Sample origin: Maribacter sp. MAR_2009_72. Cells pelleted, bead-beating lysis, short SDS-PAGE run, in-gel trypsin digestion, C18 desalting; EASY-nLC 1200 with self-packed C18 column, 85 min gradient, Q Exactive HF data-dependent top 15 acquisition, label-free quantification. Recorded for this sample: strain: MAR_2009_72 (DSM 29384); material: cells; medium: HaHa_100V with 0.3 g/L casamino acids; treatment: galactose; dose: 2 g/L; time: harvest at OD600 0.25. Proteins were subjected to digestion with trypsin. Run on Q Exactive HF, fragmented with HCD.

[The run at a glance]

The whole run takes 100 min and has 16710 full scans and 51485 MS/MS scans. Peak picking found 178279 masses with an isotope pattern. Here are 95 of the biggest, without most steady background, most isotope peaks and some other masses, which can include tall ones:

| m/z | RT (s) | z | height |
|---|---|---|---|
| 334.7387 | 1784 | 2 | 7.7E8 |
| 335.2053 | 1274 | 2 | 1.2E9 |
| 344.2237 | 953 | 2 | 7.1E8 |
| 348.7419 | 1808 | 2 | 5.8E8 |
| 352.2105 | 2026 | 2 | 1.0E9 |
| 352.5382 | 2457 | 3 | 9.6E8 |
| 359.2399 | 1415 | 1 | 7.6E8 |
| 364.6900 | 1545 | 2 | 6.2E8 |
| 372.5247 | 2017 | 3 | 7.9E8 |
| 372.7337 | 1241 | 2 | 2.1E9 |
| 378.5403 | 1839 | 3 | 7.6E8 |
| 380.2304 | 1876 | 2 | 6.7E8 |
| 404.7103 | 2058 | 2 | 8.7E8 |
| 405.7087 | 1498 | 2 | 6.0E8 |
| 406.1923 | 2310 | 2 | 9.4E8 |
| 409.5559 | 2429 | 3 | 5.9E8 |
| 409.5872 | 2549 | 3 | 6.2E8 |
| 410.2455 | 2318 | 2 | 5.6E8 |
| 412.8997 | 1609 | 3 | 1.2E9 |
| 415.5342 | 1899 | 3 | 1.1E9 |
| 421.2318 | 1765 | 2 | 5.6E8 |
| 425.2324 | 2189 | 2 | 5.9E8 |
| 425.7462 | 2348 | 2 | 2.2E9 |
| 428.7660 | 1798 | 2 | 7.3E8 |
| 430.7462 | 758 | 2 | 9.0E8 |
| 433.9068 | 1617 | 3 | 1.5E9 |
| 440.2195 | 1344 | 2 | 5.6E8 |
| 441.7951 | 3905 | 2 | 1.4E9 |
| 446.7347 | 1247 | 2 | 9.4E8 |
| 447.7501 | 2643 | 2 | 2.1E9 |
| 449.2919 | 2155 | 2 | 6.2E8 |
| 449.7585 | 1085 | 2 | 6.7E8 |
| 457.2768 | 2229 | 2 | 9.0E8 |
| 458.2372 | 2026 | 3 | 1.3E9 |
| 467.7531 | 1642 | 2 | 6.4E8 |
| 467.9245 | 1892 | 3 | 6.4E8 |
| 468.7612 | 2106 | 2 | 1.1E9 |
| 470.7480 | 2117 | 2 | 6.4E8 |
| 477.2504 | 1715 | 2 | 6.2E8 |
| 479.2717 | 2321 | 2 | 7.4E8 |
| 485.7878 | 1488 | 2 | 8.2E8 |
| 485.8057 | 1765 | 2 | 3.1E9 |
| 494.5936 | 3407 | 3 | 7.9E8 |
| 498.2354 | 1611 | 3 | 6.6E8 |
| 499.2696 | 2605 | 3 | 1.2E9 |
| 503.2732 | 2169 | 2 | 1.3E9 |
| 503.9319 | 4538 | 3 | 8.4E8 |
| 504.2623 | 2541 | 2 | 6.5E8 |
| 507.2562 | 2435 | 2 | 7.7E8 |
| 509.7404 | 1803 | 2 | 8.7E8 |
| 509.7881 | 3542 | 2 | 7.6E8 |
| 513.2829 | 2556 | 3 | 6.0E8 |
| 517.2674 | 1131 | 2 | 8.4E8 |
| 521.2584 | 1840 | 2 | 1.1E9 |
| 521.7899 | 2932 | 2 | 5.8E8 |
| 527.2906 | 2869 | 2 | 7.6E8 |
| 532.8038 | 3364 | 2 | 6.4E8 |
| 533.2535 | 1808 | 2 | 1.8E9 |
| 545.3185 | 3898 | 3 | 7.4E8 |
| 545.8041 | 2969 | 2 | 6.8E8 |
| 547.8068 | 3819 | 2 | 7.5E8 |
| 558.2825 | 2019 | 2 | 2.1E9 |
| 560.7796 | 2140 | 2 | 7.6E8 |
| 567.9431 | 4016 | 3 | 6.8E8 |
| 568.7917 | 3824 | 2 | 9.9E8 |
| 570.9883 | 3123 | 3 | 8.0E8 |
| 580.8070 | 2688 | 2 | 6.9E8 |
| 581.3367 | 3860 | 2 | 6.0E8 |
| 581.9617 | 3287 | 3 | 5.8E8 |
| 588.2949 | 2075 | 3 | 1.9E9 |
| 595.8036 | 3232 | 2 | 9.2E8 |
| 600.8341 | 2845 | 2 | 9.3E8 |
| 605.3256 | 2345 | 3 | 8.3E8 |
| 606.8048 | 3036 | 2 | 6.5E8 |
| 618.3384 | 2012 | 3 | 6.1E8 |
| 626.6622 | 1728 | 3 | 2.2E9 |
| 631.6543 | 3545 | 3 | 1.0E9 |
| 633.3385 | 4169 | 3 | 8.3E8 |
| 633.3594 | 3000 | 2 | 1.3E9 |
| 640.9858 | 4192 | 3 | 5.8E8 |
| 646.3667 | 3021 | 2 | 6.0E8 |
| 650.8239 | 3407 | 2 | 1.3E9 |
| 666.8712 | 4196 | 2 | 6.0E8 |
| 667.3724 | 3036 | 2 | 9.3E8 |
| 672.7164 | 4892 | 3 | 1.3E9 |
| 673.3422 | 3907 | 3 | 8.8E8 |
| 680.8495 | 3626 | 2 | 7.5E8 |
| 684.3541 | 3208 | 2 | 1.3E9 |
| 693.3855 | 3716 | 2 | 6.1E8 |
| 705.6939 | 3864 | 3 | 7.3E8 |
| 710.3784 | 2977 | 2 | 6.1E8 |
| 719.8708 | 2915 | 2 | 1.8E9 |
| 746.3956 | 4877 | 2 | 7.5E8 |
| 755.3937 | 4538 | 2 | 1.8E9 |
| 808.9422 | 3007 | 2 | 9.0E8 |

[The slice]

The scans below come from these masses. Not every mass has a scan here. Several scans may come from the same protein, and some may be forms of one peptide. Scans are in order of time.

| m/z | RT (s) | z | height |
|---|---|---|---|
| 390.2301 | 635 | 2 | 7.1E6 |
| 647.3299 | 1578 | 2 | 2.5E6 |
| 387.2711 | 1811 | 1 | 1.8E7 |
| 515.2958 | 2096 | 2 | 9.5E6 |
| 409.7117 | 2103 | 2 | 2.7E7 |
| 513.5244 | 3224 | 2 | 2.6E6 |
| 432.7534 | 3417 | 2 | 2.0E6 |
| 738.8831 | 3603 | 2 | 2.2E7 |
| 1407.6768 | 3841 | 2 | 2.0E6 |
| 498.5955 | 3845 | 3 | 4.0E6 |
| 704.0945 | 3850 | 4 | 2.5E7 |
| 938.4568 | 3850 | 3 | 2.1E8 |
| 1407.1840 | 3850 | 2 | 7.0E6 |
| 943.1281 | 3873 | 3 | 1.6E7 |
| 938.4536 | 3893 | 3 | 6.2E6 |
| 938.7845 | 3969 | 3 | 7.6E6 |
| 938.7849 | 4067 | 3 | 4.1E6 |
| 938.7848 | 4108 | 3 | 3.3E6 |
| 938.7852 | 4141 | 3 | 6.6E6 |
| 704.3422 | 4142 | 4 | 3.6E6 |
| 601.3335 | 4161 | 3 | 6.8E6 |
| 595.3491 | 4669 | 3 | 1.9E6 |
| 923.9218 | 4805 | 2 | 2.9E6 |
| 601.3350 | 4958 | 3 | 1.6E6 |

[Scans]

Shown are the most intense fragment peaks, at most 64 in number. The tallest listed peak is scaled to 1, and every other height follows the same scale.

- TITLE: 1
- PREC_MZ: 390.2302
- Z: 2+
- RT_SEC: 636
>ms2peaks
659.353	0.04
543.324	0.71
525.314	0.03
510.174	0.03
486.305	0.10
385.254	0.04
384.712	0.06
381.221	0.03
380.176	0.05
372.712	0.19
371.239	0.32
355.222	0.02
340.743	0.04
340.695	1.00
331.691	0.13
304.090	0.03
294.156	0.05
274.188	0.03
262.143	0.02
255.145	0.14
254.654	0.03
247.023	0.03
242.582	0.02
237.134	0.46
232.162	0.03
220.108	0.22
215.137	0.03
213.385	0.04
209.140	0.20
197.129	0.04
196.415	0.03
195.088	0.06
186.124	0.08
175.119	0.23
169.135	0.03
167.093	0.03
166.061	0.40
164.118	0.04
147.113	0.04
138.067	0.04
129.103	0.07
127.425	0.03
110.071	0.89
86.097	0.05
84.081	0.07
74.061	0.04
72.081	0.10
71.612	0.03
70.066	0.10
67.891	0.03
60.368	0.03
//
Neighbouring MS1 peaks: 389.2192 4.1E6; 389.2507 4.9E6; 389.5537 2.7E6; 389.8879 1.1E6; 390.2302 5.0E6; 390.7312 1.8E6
Leading candidate: VHGTLPR
Posterior probability: 0.80
Next best: other (prob. 0.20)
Assignments: 70.066 immonium P, 72.081 immonium V, 74.061 immonium T, 86.097 immonium L/I, 110.071 immonium H, 167.093 internal HG-CO, 175.119 y1, 195.088 internal HG, 197.129 internal TL-H2O, 209.140 a2, 215.137 internal TL, 237.134 b2, 255.145 y2-NH3, 294.156 b3, 331.691 y6-H2O²⁺, 340.695 y6²⁺, 381.221 p-H2O²⁺, 385.254 y3, 486.305 y4, 525.314 y5-H2O, 543.324 y5

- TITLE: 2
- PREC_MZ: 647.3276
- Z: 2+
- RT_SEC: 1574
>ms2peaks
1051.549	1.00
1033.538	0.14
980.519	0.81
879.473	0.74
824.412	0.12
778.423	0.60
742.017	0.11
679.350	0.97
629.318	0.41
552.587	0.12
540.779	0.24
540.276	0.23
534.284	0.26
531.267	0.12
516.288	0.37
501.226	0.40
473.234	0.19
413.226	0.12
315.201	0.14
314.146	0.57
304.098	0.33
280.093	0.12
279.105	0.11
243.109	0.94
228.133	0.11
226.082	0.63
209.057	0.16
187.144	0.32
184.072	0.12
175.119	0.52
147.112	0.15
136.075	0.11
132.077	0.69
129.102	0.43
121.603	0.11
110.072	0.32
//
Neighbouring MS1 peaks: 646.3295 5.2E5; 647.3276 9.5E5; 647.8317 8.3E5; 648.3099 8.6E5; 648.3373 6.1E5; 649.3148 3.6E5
Leading candidate: NQATTVYINNR
Posterior probability: 0.90
Assignments: 136.075 immonium Y, 175.119 y1, 226.082 b2-NH3, 228.133 internal IN, 243.109 b2, 314.146 b3, 516.288 y4, 679.350 y5, 778.423 y6, 879.473 y7, 980.519 y8, 1033.538 y9-H2O, 1051.549 y9

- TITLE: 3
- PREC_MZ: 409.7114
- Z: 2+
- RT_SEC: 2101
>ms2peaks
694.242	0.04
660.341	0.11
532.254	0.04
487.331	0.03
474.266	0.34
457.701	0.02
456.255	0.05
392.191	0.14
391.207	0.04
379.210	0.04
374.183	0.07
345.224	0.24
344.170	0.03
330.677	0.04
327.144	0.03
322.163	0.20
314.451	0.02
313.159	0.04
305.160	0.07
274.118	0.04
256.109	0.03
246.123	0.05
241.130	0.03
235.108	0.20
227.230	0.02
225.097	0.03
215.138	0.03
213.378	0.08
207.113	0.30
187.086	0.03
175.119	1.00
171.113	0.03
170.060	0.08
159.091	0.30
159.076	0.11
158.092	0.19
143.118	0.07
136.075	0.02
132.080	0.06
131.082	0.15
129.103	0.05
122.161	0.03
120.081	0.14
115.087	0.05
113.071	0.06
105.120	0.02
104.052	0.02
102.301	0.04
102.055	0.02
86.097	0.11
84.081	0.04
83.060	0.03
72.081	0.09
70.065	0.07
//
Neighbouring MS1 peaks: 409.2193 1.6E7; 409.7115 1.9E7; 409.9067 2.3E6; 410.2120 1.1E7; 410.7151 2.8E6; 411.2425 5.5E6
Leading candidate: ASWEGLR
Posterior probability: 0.45
Next best: other (prob. 0.55)
Assignments: 86.097 immonium L/I, 102.055 immonium E, 131.082 a2, 143.118 internal GL-CO, 158.092 y1-NH3, 159.076 b2, 159.091 immonium W, 171.113 internal GL, 175.119 y1, 246.123 internal SW-CO, 256.109 internal SW-H2O, 274.118 internal SW, 322.163 y5-NH3²⁺, 327.144 b3-H2O, 330.677 y5²⁺, 345.224 y3, 456.255 y4-H2O, 474.266 y4, 660.341 y5

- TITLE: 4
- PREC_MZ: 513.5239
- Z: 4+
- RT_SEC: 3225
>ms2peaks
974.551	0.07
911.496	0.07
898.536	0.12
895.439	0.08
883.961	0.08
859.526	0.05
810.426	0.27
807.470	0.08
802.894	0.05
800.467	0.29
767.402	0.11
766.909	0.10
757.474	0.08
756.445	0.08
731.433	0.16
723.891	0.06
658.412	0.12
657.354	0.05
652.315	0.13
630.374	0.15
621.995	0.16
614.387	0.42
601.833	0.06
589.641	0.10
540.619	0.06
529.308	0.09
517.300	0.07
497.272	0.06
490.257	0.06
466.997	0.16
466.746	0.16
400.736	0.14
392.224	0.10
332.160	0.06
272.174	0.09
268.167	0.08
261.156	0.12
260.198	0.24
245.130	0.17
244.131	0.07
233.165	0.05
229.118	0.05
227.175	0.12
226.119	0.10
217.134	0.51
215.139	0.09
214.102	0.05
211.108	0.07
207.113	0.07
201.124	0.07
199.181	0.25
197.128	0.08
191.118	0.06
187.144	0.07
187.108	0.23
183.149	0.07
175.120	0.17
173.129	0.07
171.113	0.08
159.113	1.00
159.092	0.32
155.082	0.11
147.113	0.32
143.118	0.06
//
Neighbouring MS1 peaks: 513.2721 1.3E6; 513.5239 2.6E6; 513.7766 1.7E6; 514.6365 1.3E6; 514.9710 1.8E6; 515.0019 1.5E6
Leading candidate: SVPFSSKDDLDKTLQEIK isolated at M+1
Posterior probability: 0.99
Assignments: 147.113 y1, 159.113 a2, 187.108 b2, 260.198 y2, 332.160 internal PFS, 466.746 y16⁴⁺, 466.997 y16⁴⁺+i, 517.300 y4, 540.619 y14³⁺, 589.641 y15³⁺, 601.833 y10²⁺, 621.995 y16³⁺, 630.374 y5, 731.433 y6, 766.909 y13²⁺, 767.402 b14²⁺, 810.426 y14²⁺, 859.526 y7, 883.961 y15²⁺, 974.551 y8

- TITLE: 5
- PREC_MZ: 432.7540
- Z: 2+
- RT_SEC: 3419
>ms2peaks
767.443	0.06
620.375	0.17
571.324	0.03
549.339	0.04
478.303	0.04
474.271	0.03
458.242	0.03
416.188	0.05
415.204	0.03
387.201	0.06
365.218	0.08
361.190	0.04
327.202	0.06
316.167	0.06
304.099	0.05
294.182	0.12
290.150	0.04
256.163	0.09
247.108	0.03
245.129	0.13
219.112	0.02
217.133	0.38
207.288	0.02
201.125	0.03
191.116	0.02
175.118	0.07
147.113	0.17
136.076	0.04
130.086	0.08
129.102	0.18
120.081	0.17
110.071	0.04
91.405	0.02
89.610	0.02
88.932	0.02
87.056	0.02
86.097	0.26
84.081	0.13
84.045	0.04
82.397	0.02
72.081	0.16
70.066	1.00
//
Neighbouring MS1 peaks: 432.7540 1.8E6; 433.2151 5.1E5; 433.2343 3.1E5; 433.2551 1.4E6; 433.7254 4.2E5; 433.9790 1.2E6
Leading candidate: PFAALAFK
Posterior probability: 0.99
Assignments: 70.066 immonium P, 84.081 immonium K-NH3, 86.097 immonium L/I, 120.081 immonium F, 129.102 y1-H2O, 130.086 y1-NH3, 147.113 y1, 191.116 internal FA-CO, 217.133 a2, 219.112 internal FA, 245.129 b2, 256.163 internal AAL, 290.150 internal FAA, 294.182 y2, 316.167 b3, 327.202 internal AALA, 365.218 y3, 387.201 b4, 478.303 y4, 549.339 y5, 571.324 b6, 620.375 y6, 767.443 y7

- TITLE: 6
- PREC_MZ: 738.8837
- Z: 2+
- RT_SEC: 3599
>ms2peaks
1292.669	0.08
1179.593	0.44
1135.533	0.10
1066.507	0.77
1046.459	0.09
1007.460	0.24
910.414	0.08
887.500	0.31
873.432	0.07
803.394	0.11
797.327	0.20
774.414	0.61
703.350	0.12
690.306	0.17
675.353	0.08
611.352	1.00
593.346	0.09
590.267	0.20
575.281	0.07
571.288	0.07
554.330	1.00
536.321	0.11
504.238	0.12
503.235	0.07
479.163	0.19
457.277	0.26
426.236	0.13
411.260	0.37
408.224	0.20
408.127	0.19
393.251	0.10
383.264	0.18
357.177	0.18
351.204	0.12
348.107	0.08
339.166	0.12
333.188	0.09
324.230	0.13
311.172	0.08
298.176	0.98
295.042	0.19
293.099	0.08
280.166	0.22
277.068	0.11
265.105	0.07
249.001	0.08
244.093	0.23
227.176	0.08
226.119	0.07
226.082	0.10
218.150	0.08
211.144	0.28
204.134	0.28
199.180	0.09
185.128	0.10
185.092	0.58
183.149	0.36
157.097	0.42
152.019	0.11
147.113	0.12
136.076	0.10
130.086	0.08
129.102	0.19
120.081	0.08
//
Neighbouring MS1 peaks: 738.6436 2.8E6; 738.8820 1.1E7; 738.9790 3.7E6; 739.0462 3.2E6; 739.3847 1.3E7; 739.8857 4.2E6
Leading candidate: no confident match

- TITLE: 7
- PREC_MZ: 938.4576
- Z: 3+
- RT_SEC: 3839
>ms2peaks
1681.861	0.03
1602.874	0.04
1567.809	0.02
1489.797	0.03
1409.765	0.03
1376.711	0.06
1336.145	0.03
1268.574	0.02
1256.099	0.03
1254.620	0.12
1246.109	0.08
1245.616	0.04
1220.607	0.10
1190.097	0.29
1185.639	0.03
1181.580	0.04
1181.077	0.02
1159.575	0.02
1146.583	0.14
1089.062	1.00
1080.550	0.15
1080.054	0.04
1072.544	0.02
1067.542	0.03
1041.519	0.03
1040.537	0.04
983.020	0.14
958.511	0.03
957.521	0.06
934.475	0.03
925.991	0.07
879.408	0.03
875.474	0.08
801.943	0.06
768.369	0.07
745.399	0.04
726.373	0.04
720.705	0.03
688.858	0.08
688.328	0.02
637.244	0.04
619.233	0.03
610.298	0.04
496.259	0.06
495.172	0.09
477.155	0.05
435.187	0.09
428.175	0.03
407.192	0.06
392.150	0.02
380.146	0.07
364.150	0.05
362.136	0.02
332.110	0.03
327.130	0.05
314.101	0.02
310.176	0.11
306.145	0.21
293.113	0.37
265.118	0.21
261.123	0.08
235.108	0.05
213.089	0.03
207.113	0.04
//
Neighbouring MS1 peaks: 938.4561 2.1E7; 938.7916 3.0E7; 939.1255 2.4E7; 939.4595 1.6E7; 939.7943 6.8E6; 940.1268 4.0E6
Leading candidate: AAYESDPDNTFLIRPNLQGTNWYK
Posterior probability: 0.99
Assignments: 207.113 internal AY-CO, 213.089 internal DP, 235.108 internal AY, 265.118 internal YE-CO, 293.113 internal YE, 306.145 b3, 310.176 y2, 314.101 internal ESD-H2O, 327.130 internal PDN, 332.110 internal ESD, 362.136 internal YES-H2O, 364.150 internal AYE, 380.146 internal YES, 407.192 a4, 428.175 internal PDNT, 435.187 b4, 495.172 internal YESD, 496.259 y3, 610.298 y4, 619.233 b6-H2O, 637.244 b6, 688.328 internal PDNTFL, 688.858 y11²⁺, 745.399 y12²⁺, 768.369 y6, 801.943 y13²⁺, 875.474 y14²⁺, 879.408 y7-NH3, 925.991 y15²⁺, 983.020 y16²⁺, 1040.537 y17²⁺, 1080.054 y18-H2O²⁺, 1080.550 y18-NH3²⁺, 1089.062 y18²⁺, 1146.583 y19²⁺, 1181.077 y20-H2O²⁺, 1181.580 y20-NH3²⁺, 1190.097 y20²⁺, 1220.607 y10, 1245.616 y21-H2O²⁺, 1246.109 y21-NH3²⁺, 1254.620 y21²⁺, 1336.145 y22²⁺, 1376.711 y11, 1489.797 y12, 1602.874 y13

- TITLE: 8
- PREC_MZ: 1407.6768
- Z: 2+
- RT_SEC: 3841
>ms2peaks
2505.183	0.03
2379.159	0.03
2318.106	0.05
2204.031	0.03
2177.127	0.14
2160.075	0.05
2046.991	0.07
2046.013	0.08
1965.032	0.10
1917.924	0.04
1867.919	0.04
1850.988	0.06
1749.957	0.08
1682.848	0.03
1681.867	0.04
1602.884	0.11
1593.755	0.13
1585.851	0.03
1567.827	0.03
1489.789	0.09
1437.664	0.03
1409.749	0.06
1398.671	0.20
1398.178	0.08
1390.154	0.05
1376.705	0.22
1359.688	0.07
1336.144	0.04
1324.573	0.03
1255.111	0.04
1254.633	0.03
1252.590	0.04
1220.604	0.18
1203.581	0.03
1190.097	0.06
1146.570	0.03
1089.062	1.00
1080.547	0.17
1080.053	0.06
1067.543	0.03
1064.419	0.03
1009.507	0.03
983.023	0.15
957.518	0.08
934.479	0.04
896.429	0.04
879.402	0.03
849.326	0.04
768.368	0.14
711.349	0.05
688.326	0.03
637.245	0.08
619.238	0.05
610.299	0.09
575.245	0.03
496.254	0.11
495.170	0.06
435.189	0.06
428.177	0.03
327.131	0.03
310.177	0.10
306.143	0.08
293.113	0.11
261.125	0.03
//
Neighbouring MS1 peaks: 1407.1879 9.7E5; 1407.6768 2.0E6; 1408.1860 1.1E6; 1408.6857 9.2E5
Leading candidate: AAYESDPDNTFLIRPNLQGTNWYK isolated at M+1
Posterior probability: 0.99
Assignments: 293.113 internal YE, 306.143 b3, 310.177 y2, 327.131 internal PDN, 428.177 internal PDNT, 435.189 b4, 495.170 internal YESD, 496.254 y3, 575.245 internal PDNTF, 610.299 y4, 619.238 b6-H2O, 637.245 b6, 688.326 internal PDNTFL, 711.349 y5, 768.368 y6, 849.326 b8, 879.402 y7-NH3, 896.429 y7, 983.023 y16²⁺, 1009.507 y8, 1064.419 b10, 1080.053 y18-H2O²⁺, 1080.547 y18-NH3²⁺, 1089.062 y18²⁺, 1146.570 y19²⁺, 1190.097 y20²⁺, 1203.581 y10-NH3, 1220.604 y10, 1252.590 b22²⁺, 1254.633 y21²⁺, 1324.573 b12, 1336.144 y22²⁺, 1359.688 y11-NH3, 1376.705 y11, 1398.178 p-H2O²⁺, 1398.671 p-NH3²⁺, 1437.664 b13, 1489.789 y12, 1585.851 y13-NH3, 1593.755 b14, 1602.884 y13, 1749.957 y14, 1850.988 y15, 1917.924 b17, 1965.032 y16, 2046.013 b18, 2160.075 y18-NH3, 2177.127 y18, 2204.031 b20, 2318.106 b21, 2379.159 y20

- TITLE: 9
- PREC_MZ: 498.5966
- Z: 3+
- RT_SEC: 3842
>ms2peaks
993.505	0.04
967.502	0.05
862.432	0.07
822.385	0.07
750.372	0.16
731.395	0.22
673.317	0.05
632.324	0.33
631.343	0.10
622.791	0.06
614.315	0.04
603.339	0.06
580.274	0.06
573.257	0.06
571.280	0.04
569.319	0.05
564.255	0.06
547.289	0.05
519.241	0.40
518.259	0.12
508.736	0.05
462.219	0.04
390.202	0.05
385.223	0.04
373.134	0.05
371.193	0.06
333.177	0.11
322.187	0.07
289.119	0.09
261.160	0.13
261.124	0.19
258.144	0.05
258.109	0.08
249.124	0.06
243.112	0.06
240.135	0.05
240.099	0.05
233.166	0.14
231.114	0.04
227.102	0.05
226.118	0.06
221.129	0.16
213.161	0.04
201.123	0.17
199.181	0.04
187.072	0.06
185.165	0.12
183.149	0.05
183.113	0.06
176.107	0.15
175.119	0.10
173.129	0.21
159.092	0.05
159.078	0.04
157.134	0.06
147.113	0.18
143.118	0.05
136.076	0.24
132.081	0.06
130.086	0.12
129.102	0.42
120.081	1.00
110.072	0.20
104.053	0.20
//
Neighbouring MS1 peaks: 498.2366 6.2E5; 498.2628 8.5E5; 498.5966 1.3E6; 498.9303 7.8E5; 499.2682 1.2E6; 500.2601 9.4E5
Leading candidate: FIEQIMVIGEGEK isolated at M+1
Posterior probability: 0.99
Assignments: 104.053 immonium M, 120.081 immonium F, 129.102 y1-H2O, 130.086 y1-NH3, 147.113 y1, 159.078 internal GE-CO, 185.165 internal VI-CO, 187.072 internal GE, 213.161 internal VI, 231.114 internal MV, 233.166 a2, 240.099 internal EQ-H2O, 258.109 internal EQ, 258.144 y2-H2O, 261.160 b2, 333.177 y3, 371.193 internal IEQ, 373.134 internal GEGE, 390.202 b3, 462.219 y4, 518.259 b4, 519.241 y5, 614.315 b5-NH3, 631.343 b5, 632.324 y6, 731.395 y7, 862.432 y8

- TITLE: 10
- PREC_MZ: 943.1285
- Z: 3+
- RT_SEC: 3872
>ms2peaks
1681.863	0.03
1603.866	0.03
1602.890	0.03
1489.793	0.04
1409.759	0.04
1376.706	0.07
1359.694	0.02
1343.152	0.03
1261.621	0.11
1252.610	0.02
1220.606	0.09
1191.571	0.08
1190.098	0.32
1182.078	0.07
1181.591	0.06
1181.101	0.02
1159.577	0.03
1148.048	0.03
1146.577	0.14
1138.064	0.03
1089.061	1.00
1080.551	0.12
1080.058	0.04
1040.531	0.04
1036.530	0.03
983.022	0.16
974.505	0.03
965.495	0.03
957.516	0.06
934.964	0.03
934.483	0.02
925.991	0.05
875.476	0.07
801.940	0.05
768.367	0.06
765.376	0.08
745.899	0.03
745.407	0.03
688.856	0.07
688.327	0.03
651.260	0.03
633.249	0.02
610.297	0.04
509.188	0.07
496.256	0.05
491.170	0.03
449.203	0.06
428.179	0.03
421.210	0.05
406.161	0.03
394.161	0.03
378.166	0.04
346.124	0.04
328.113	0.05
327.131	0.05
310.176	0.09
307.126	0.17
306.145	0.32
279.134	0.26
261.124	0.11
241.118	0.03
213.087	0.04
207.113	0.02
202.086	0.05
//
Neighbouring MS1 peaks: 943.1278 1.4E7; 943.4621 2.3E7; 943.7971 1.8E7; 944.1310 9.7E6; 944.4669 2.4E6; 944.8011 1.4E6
Relative to scan 7, this peptide measures about 14.01 Da heavier. Shared peaks include that scan's y13, y13²⁺, y14²⁺, y16²⁺, y17²⁺, y18²⁺, y19²⁺ and y20²⁺. Shifted by that mass, divided by the ion's charge: scan 7's b4 to 449.203, b6 to 651.260, y21²⁺ to 1261.621, y22²⁺ to 1343.152.
Leading candidate: AAYE(+14.02)SDPDNTFLIRPNLQGTNWYK
Posterior probability: 0.90
Assignments: 213.087 internal DP, 279.134 internal YE(+14.02)-CO, 306.145 b3, 307.126 internal YE(+14.02), 310.176 y2, 327.131 internal PDN, 328.113 internal DPD, 346.124 internal E(+14.02)SD, 378.166 internal AYE(+14.02), 394.161 internal YE(+14.02)S, 421.210 a4, 428.179 internal PDNT, 449.203 b4, 496.256 y3, 509.188 internal YE(+14.02)SD, 610.297 y4, 633.249 b6-H2O, 651.260 b6, 688.327 internal PDNTFL, 688.856 y11²⁺, 745.407 y12²⁺, 768.367 y6, 801.940 y13²⁺, 875.476 y14²⁺, 974.505 y16-NH3²⁺, 983.022 y16²⁺, 1040.531 y17²⁺, 1080.058 y18-H2O²⁺, 1080.551 y18-NH3²⁺, 1089.061 y18²⁺, 1138.064 y19-NH3²⁺, 1146.577 y19²⁺, 1190.098 y20²⁺, 1220.606 y10, 1252.610 y21-H2O²⁺, 1261.621 y21²⁺, 1343.152 y22²⁺, 1376.706 y11, 1489.793 y12, 1602.890 y13

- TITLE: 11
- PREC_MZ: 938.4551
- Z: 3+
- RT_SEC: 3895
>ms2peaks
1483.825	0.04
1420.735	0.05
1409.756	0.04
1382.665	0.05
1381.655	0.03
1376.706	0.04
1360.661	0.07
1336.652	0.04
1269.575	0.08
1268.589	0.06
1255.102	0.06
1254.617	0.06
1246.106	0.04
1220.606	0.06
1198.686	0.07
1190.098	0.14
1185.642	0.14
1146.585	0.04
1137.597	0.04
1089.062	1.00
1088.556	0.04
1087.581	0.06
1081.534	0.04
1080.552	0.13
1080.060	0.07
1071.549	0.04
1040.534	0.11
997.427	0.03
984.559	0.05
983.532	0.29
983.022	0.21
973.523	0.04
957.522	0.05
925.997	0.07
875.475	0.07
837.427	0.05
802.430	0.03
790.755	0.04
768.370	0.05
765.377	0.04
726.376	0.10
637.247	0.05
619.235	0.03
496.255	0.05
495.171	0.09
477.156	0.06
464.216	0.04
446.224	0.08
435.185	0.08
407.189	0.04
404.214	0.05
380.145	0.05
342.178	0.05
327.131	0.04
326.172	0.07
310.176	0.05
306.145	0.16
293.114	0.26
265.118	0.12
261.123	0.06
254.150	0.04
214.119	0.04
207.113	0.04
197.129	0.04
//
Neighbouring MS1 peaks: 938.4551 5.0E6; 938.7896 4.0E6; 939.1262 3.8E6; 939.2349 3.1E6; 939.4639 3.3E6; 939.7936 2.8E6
Same precursor as scan 7. Recurring here: that scan's y14²⁺, y15²⁺, y16²⁺, y17²⁺, y18²⁺, y19²⁺, y20²⁺ and y21²⁺.
Leading candidate: AAYESDPDNTFLIRPNLQGTNWYK
Posterior probability: 0.99
Assignments: 265.118 internal YE-CO, 293.114 internal YE, 306.145 b3, 310.176 y2, 327.131 internal PDN, 380.145 internal YES, 407.189 a4, 435.185 b4, 495.171 internal YESD, 496.255 y3, 619.235 b6-H2O, 637.247 b6, 768.370 y6, 875.475 y14²⁺, 925.997 y15²⁺, 983.022 y16²⁺, 983.532 y16²⁺+i, 1040.534 y17²⁺, 1080.060 y18-H2O²⁺, 1080.552 y18-NH3²⁺, 1089.062 y18²⁺, 1146.585 y19²⁺, 1190.098 y20²⁺, 1220.606 y10, 1246.106 y21-NH3²⁺, 1254.617 y21²⁺, 1376.706 y11

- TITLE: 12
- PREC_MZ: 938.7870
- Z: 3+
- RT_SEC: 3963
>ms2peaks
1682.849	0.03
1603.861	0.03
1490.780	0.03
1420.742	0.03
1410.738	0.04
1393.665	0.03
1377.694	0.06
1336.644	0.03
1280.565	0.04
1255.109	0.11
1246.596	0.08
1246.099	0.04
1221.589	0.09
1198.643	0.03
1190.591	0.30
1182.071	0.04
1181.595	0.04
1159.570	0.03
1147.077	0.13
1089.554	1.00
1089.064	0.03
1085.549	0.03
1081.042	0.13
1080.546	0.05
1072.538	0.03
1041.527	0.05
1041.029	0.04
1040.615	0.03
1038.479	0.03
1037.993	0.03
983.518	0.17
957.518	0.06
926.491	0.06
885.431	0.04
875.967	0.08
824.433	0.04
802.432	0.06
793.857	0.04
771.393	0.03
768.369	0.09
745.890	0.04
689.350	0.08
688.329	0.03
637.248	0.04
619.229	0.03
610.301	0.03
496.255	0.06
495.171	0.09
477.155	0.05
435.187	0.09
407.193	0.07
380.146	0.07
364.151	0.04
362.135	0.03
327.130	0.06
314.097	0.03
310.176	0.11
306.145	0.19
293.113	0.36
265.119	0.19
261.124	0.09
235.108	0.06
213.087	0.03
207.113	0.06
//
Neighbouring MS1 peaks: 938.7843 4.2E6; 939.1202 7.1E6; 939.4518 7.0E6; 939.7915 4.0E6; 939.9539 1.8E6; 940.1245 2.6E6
Relative to scan 7, this peptide measures about 0.99 Da heavier. The peaks in common include that scan's b3, b4, b6, y2, y3, y4 and y6. Moved by the same mass, divided by the ion's charge: that scan's y10 to 1221.589, y11 to 1377.694, y11²⁺ to 689.350, y12 to 1490.780, y12²⁺ to 745.890.
Leading candidate: AAYESDPDNTFLIRPN(+0.98)LQGTNWYK
Posterior probability: 0.60
Next best: AAYESDPDNTFLIRPNLQ(+0.98)GTNWYK (prob. 0.35)
The peaks do not settle the modification site.
Assignments (first sequence): 207.113 internal AY-CO, 213.087 internal DP, 235.108 internal AY, 265.119 internal YE-CO, 293.113 internal YE, 306.145 b3, 310.176 y2, 327.130 internal PDN, 362.135 internal YES-H2O, 364.151 internal AYE, 380.146 internal YES, 407.193 a4, 435.187 b4, 495.171 internal YESD, 496.255 y3, 610.301 y4, 619.229 b6-H2O, 637.248 b6, 688.329 internal PDNTFL, 689.350 y11²⁺, 745.890 y12²⁺, 768.369 y6, 802.432 y13²⁺, 875.967 y14²⁺, 926.491 y15²⁺, 983.518 y16²⁺, 1041.029 y17²⁺, 1041.527 y17²⁺+i, 1080.546 y18-H2O²⁺, 1081.042 y18-NH3²⁺, 1089.554 y18²⁺, 1147.077 y19²⁺, 1182.071 y20-NH3²⁺, 1190.591 y20²⁺, 1221.589 y10, 1246.099 y21-H2O²⁺, 1246.596 y21-NH3²⁺, 1255.109 y21²⁺, 1336.644 y22²⁺, 1377.694 y11, 1490.780 y12, 1603.861 y13

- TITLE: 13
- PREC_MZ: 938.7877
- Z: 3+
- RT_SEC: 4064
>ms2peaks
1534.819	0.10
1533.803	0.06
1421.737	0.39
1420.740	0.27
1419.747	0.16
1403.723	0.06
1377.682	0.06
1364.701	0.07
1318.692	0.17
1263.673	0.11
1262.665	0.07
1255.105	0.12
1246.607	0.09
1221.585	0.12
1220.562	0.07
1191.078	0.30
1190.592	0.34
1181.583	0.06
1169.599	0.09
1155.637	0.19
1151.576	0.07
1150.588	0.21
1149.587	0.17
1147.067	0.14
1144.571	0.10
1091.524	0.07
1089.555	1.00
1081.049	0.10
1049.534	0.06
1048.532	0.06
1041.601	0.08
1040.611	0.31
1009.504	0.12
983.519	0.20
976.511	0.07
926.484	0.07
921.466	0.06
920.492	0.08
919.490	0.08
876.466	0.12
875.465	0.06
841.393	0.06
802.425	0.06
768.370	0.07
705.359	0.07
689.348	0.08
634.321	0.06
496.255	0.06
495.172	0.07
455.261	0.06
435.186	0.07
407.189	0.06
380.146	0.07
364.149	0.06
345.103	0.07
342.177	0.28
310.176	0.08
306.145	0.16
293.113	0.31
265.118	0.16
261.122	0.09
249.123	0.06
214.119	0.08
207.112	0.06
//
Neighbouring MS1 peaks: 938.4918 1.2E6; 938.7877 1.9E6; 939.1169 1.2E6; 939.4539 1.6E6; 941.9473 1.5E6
Compared with scan 7, this peptide measures about 0.99 Da heavier. The peaks in common include that scan's b3, b4, y2, y3 and y6. Shifted by that mass, divided by the ion's charge: scan 7's y10 to 1221.585, y11 to 1377.682, y11²⁺ to 689.348, y13²⁺ to 802.425, y15²⁺ to 926.484.
Leading candidate: AAYESDPDNTFLIRPN(+0.98)LQGTNWYK
Posterior probability: 0.90
Assignments: 306.145 b3, 310.176 y2, 364.149 internal AYE, 380.146 internal YES, 407.189 a4, 435.186 b4, 495.172 internal YESD, 496.255 y3, 689.348 y11²⁺, 768.370 y6, 802.425 y13²⁺, 926.484 y15²⁺, 983.519 y16²⁺, 1009.504 y8, 1081.049 y18-NH3²⁺, 1089.555 y18²⁺, 1147.067 y19²⁺, 1181.583 y20-H2O²⁺, 1190.592 y20²⁺, 1221.585 y10, 1246.607 y21-NH3²⁺, 1255.105 y21²⁺, 1377.682 y11

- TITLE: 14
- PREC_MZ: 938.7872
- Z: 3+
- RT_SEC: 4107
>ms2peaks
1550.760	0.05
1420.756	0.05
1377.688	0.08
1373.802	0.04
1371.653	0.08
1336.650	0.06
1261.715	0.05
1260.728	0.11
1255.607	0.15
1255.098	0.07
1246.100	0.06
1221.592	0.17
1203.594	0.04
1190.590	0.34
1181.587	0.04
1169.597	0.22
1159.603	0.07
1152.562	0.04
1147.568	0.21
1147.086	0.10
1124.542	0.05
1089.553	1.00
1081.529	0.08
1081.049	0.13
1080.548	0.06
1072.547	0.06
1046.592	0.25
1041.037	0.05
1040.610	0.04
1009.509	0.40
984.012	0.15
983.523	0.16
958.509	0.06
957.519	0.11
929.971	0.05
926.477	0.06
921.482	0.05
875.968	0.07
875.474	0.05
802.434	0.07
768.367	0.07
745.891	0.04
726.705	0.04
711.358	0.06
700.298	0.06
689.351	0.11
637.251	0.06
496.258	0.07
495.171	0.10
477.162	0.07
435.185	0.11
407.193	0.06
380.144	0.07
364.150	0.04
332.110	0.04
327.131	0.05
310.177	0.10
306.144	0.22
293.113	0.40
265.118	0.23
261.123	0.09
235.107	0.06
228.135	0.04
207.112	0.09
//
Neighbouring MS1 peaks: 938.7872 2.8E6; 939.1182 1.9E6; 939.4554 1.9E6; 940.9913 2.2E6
Same precursor as scan 13. Shared peaks include that scan's y11²⁺, y13²⁺, y15²⁺, y16²⁺, y18²⁺, y19²⁺, y20²⁺ and y21²⁺.
Leading candidate: AAYESDPDNTFLIRPN(+0.98)LQGTNWYK
Posterior probability: 0.90
Next best: AAYESDPDNTFLIRPNLQ(+0.98)GTNWYK (prob. 0.05)
The peaks do not settle the modification site.
Assignments (first sequence): 207.112 internal AY-CO, 235.107 internal AY, 265.118 internal YE-CO, 293.113 internal YE, 306.144 b3, 310.177 y2, 327.131 internal PDN, 332.110 internal ESD, 364.150 internal AYE, 380.144 internal YES, 407.193 a4, 435.185 b4, 495.171 internal YESD, 496.258 y3, 637.251 b6, 689.351 y11²⁺, 711.358 y5, 745.891 y12²⁺, 768.367 y6, 802.434 y13²⁺, 875.968 y14²⁺, 926.477 y15²⁺, 983.523 y16²⁺, 1009.509 y8, 1041.037 y17²⁺, 1080.548 y18-H2O²⁺, 1081.049 y18-NH3²⁺, 1089.553 y18²⁺, 1124.542 y9, 1147.086 y19²⁺, 1181.587 y20-H2O²⁺, 1190.590 y20²⁺, 1203.594 y10-H2O, 1221.592 y10, 1246.100 y21-H2O²⁺, 1255.098 y21²⁺, 1255.607 y21²⁺+i, 1336.650 y22²⁺, 1377.688 y11

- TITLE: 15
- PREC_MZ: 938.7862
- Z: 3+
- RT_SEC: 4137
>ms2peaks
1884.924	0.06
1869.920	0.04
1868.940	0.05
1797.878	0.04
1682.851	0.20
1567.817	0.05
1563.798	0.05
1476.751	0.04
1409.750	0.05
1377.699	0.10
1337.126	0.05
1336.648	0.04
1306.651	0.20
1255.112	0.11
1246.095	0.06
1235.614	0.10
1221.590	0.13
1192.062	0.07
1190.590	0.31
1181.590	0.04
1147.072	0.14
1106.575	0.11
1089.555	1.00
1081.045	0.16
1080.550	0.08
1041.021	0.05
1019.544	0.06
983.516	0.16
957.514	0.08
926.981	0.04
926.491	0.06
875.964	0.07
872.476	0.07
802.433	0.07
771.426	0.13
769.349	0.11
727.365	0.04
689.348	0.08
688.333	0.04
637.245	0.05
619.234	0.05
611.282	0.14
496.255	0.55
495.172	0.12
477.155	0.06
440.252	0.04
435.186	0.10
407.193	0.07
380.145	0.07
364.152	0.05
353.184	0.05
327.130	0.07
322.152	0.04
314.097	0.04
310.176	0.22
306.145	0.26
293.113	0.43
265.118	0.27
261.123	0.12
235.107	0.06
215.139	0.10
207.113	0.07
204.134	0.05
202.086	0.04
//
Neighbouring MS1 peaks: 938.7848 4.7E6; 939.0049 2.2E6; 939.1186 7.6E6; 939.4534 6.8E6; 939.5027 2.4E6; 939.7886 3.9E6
The same precursor as scan 14. A modification may sit on another residue here, which would move the fragments between the two sites. Shared peaks include scan 14's y15²⁺, y16²⁺, y17²⁺, y18²⁺, y19²⁺, y20²⁺, y21²⁺ and y22²⁺.
Leading candidate: AAYESDPDNTFLIRPNLQGTN(+0.98)WYK
Posterior probability: 0.99
Assignments: 207.113 internal AY-CO, 235.107 internal AY, 265.118 internal YE-CO, 293.113 internal YE, 306.145 b3, 310.176 y2, 327.130 internal PDN, 364.152 internal AYE, 380.145 internal YES, 407.193 a4, 435.186 b4, 495.172 internal YESD, 496.255 y3, 611.282 y4, 619.234 b6-H2O, 637.245 b6, 688.333 internal PDNTFL, 689.348 y11²⁺, 769.349 y6, 802.433 y13²⁺, 875.964 y14²⁺, 926.491 y15²⁺, 983.516 y16²⁺, 1041.021 y17²⁺, 1080.550 y18-H2O²⁺, 1081.045 y18-NH3²⁺, 1089.555 y18²⁺, 1147.072 y19²⁺, 1181.590 y20-H2O²⁺, 1190.590 y20²⁺, 1221.590 y10, 1246.095 y21-H2O²⁺, 1255.112 y21²⁺, 1336.648 y22²⁺, 1377.699 y11

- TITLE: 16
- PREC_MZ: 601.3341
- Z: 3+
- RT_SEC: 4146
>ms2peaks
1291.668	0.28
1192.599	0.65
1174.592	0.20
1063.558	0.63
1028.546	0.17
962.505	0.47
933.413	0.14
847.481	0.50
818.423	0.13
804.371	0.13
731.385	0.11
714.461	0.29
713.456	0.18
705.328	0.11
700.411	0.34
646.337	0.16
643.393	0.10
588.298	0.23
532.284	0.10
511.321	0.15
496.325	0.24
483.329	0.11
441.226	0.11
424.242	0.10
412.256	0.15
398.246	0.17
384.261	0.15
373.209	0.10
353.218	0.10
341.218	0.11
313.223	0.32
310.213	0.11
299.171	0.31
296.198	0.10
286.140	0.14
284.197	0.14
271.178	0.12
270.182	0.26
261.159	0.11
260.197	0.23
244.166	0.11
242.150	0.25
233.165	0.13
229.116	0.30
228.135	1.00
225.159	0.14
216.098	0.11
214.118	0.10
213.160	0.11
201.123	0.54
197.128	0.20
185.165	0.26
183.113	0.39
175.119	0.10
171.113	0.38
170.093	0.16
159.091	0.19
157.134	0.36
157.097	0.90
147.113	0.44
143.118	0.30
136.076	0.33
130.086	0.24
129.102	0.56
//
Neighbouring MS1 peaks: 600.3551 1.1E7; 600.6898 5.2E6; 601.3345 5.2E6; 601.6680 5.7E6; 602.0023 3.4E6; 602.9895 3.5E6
Leading candidate: VGAIGLVETDFGFHVIK
Posterior probability: 0.99
Assignments: 129.102 a2, 130.086 y1-NH3, 143.118 internal IG-CO, 147.113 y1, 157.097 b2, 171.113 internal IG, 185.165 internal LV-CO, 201.123 internal VE-CO, 213.160 internal LV, 228.135 b3, 229.116 internal VE, 242.150 internal GAI, 260.197 y2, 270.182 internal GLV, 284.197 internal IGL, 299.171 internal GAIG, 313.223 a4, 341.218 b4, 424.242 y7²⁺, 441.226 internal GFHV, 483.329 a6, 496.325 y4, 511.321 b6, 532.284 y9²⁺, 643.393 y5, 646.337 y11²⁺, 700.411 y6, 731.385 y13²⁺, 847.481 y7, 962.505 y8, 1063.558 y9, 1174.592 y10-H2O, 1192.599 y10, 1291.668 y11

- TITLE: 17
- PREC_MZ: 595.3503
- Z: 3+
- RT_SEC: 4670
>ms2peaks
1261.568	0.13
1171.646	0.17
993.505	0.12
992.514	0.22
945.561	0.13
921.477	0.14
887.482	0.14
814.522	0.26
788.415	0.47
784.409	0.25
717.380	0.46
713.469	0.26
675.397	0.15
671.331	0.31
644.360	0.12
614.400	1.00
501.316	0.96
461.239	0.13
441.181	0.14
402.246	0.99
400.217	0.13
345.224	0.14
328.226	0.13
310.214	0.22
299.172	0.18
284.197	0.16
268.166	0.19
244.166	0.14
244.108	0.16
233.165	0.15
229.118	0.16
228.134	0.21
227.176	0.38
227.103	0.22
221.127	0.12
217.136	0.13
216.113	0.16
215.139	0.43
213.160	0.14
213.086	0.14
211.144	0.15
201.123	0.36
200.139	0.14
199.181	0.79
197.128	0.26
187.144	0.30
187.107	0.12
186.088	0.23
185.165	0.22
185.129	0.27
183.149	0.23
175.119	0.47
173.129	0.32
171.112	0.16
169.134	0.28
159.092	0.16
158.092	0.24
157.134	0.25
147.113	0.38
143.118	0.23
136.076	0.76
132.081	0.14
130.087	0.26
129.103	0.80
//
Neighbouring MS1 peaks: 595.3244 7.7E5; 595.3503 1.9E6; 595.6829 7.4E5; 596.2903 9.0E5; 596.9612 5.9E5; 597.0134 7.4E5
Leading candidate: unknown

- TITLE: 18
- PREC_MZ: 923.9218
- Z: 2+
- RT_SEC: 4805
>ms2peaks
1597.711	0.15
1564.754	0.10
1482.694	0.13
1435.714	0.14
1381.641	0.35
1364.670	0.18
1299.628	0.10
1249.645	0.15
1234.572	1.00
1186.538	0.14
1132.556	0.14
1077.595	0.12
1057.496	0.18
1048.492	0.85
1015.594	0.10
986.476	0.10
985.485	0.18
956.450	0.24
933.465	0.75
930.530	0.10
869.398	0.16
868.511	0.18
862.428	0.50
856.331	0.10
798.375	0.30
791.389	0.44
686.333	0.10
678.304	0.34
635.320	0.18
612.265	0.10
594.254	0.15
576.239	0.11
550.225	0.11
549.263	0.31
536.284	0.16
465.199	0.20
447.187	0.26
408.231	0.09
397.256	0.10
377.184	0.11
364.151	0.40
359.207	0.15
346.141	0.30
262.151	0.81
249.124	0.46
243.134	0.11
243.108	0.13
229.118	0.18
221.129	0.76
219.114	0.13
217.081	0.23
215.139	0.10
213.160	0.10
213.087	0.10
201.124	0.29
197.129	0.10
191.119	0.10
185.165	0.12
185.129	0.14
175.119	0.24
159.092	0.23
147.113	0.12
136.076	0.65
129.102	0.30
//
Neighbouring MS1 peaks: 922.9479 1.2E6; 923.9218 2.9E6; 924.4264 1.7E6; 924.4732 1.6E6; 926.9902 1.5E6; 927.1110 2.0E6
Leading candidate: TFDTFWDAALETADSR isolated at M+1
Posterior probability: 0.99
Assignments: 159.092 immonium W, 175.119 y1, 185.129 internal AL, 215.139 internal LE-CO, 217.081 internal DT, 221.129 a2, 243.134 internal LE, 249.124 b2, 262.151 y2, 346.141 b3-H2O, 364.151 b3, 447.187 b4-H2O, 465.199 b4, 549.263 y5, 594.254 b5-H2O, 612.265 b5, 678.304 y6, 791.389 y7, 862.428 y8, 933.465 y9, 1048.492 y10, 1234.572 y11, 1381.641 y12, 1482.694 y13, 1597.711 y14

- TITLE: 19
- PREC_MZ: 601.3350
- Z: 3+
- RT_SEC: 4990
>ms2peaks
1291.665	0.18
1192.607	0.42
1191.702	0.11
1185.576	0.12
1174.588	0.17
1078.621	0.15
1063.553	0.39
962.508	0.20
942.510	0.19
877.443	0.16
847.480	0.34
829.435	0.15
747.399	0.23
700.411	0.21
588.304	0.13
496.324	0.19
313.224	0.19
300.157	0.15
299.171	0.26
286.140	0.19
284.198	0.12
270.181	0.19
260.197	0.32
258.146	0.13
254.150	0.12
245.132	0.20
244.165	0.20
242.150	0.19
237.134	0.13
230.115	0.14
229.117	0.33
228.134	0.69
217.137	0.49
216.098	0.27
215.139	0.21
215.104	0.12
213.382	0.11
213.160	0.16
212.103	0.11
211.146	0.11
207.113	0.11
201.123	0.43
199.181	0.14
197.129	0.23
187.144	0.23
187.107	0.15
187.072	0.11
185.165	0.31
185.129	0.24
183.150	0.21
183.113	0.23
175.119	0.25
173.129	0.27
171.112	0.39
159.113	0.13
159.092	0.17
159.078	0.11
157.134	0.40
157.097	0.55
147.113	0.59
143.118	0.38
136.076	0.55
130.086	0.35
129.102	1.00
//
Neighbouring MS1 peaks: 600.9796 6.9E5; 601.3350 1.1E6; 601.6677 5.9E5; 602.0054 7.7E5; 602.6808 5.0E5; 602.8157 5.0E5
Same precursor as scan 16, but 14 min later. Shared peaks include that scan's y2, y4, y6, y7, y8, y9, y10 and y11.
Leading candidate: VGAIGLVETDFGFHVIK
Posterior probability: 0.99
Assignments: 129.102 a2, 130.086 y1-NH3, 147.113 y1, 157.097 b2, 228.134 b3, 242.150 internal GAI, 260.197 y2, 270.181 internal GLV, 284.198 internal IGL, 299.171 internal GAIG, 496.324 y4, 700.411 y6, 847.480 y7, 962.508 y8, 1063.553 y9, 1174.588 y10-H2O, 1192.607 y10, 1291.665 y11

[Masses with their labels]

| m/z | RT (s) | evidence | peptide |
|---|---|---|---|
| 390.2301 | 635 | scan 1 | VHGTLPR (uncertain) |
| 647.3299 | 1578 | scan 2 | NQATTVYINNR |
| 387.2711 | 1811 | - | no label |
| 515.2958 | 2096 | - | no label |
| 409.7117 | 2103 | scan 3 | ASWEGLR (only a guess) |
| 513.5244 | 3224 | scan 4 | SVPFSSKDDLDKTLQEIK isolated at M+1 |
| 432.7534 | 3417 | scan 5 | PFAALAFK |
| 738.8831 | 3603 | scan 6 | no label |
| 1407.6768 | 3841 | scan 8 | AAYESDPDNTFLIRPNLQGTNWYK isolated at M+1 |
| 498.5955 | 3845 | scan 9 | FIEQIMVIGEGEK isolated at M+1 |
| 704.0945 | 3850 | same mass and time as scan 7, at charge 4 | AAYESDPDNTFLIRPNLQGTNWYK |
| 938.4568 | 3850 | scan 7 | AAYESDPDNTFLIRPNLQGTNWYK |
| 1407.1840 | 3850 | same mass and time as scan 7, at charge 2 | AAYESDPDNTFLIRPNLQGTNWYK |
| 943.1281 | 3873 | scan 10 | AAYE(+14.02)SDPDNTFLIRPNLQGTNWYK |
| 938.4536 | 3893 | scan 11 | AAYESDPDNTFLIRPNLQGTNWYK |
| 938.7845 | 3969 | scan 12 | AAYESDPDNTFLIRPN(+0.98)LQGTNWYK (site uncertain) |
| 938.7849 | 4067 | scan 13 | AAYESDPDNTFLIRPN(+0.98)LQGTNWYK |
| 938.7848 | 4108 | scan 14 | AAYESDPDNTFLIRPN(+0.98)LQGTNWYK (site uncertain) |
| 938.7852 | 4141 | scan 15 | AAYESDPDNTFLIRPNLQGTN(+0.98)WYK |
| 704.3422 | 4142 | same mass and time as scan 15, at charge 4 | AAYESDPDNTFLIRPNLQGTN(+0.98)WYK |
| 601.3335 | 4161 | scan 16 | VGAIGLVETDFGFHVIK |
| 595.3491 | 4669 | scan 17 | no label |
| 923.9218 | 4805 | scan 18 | TFDTFWDAALETADSR isolated at M+1 |
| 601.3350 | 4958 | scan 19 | VGAIGLVETDFGFHVIK |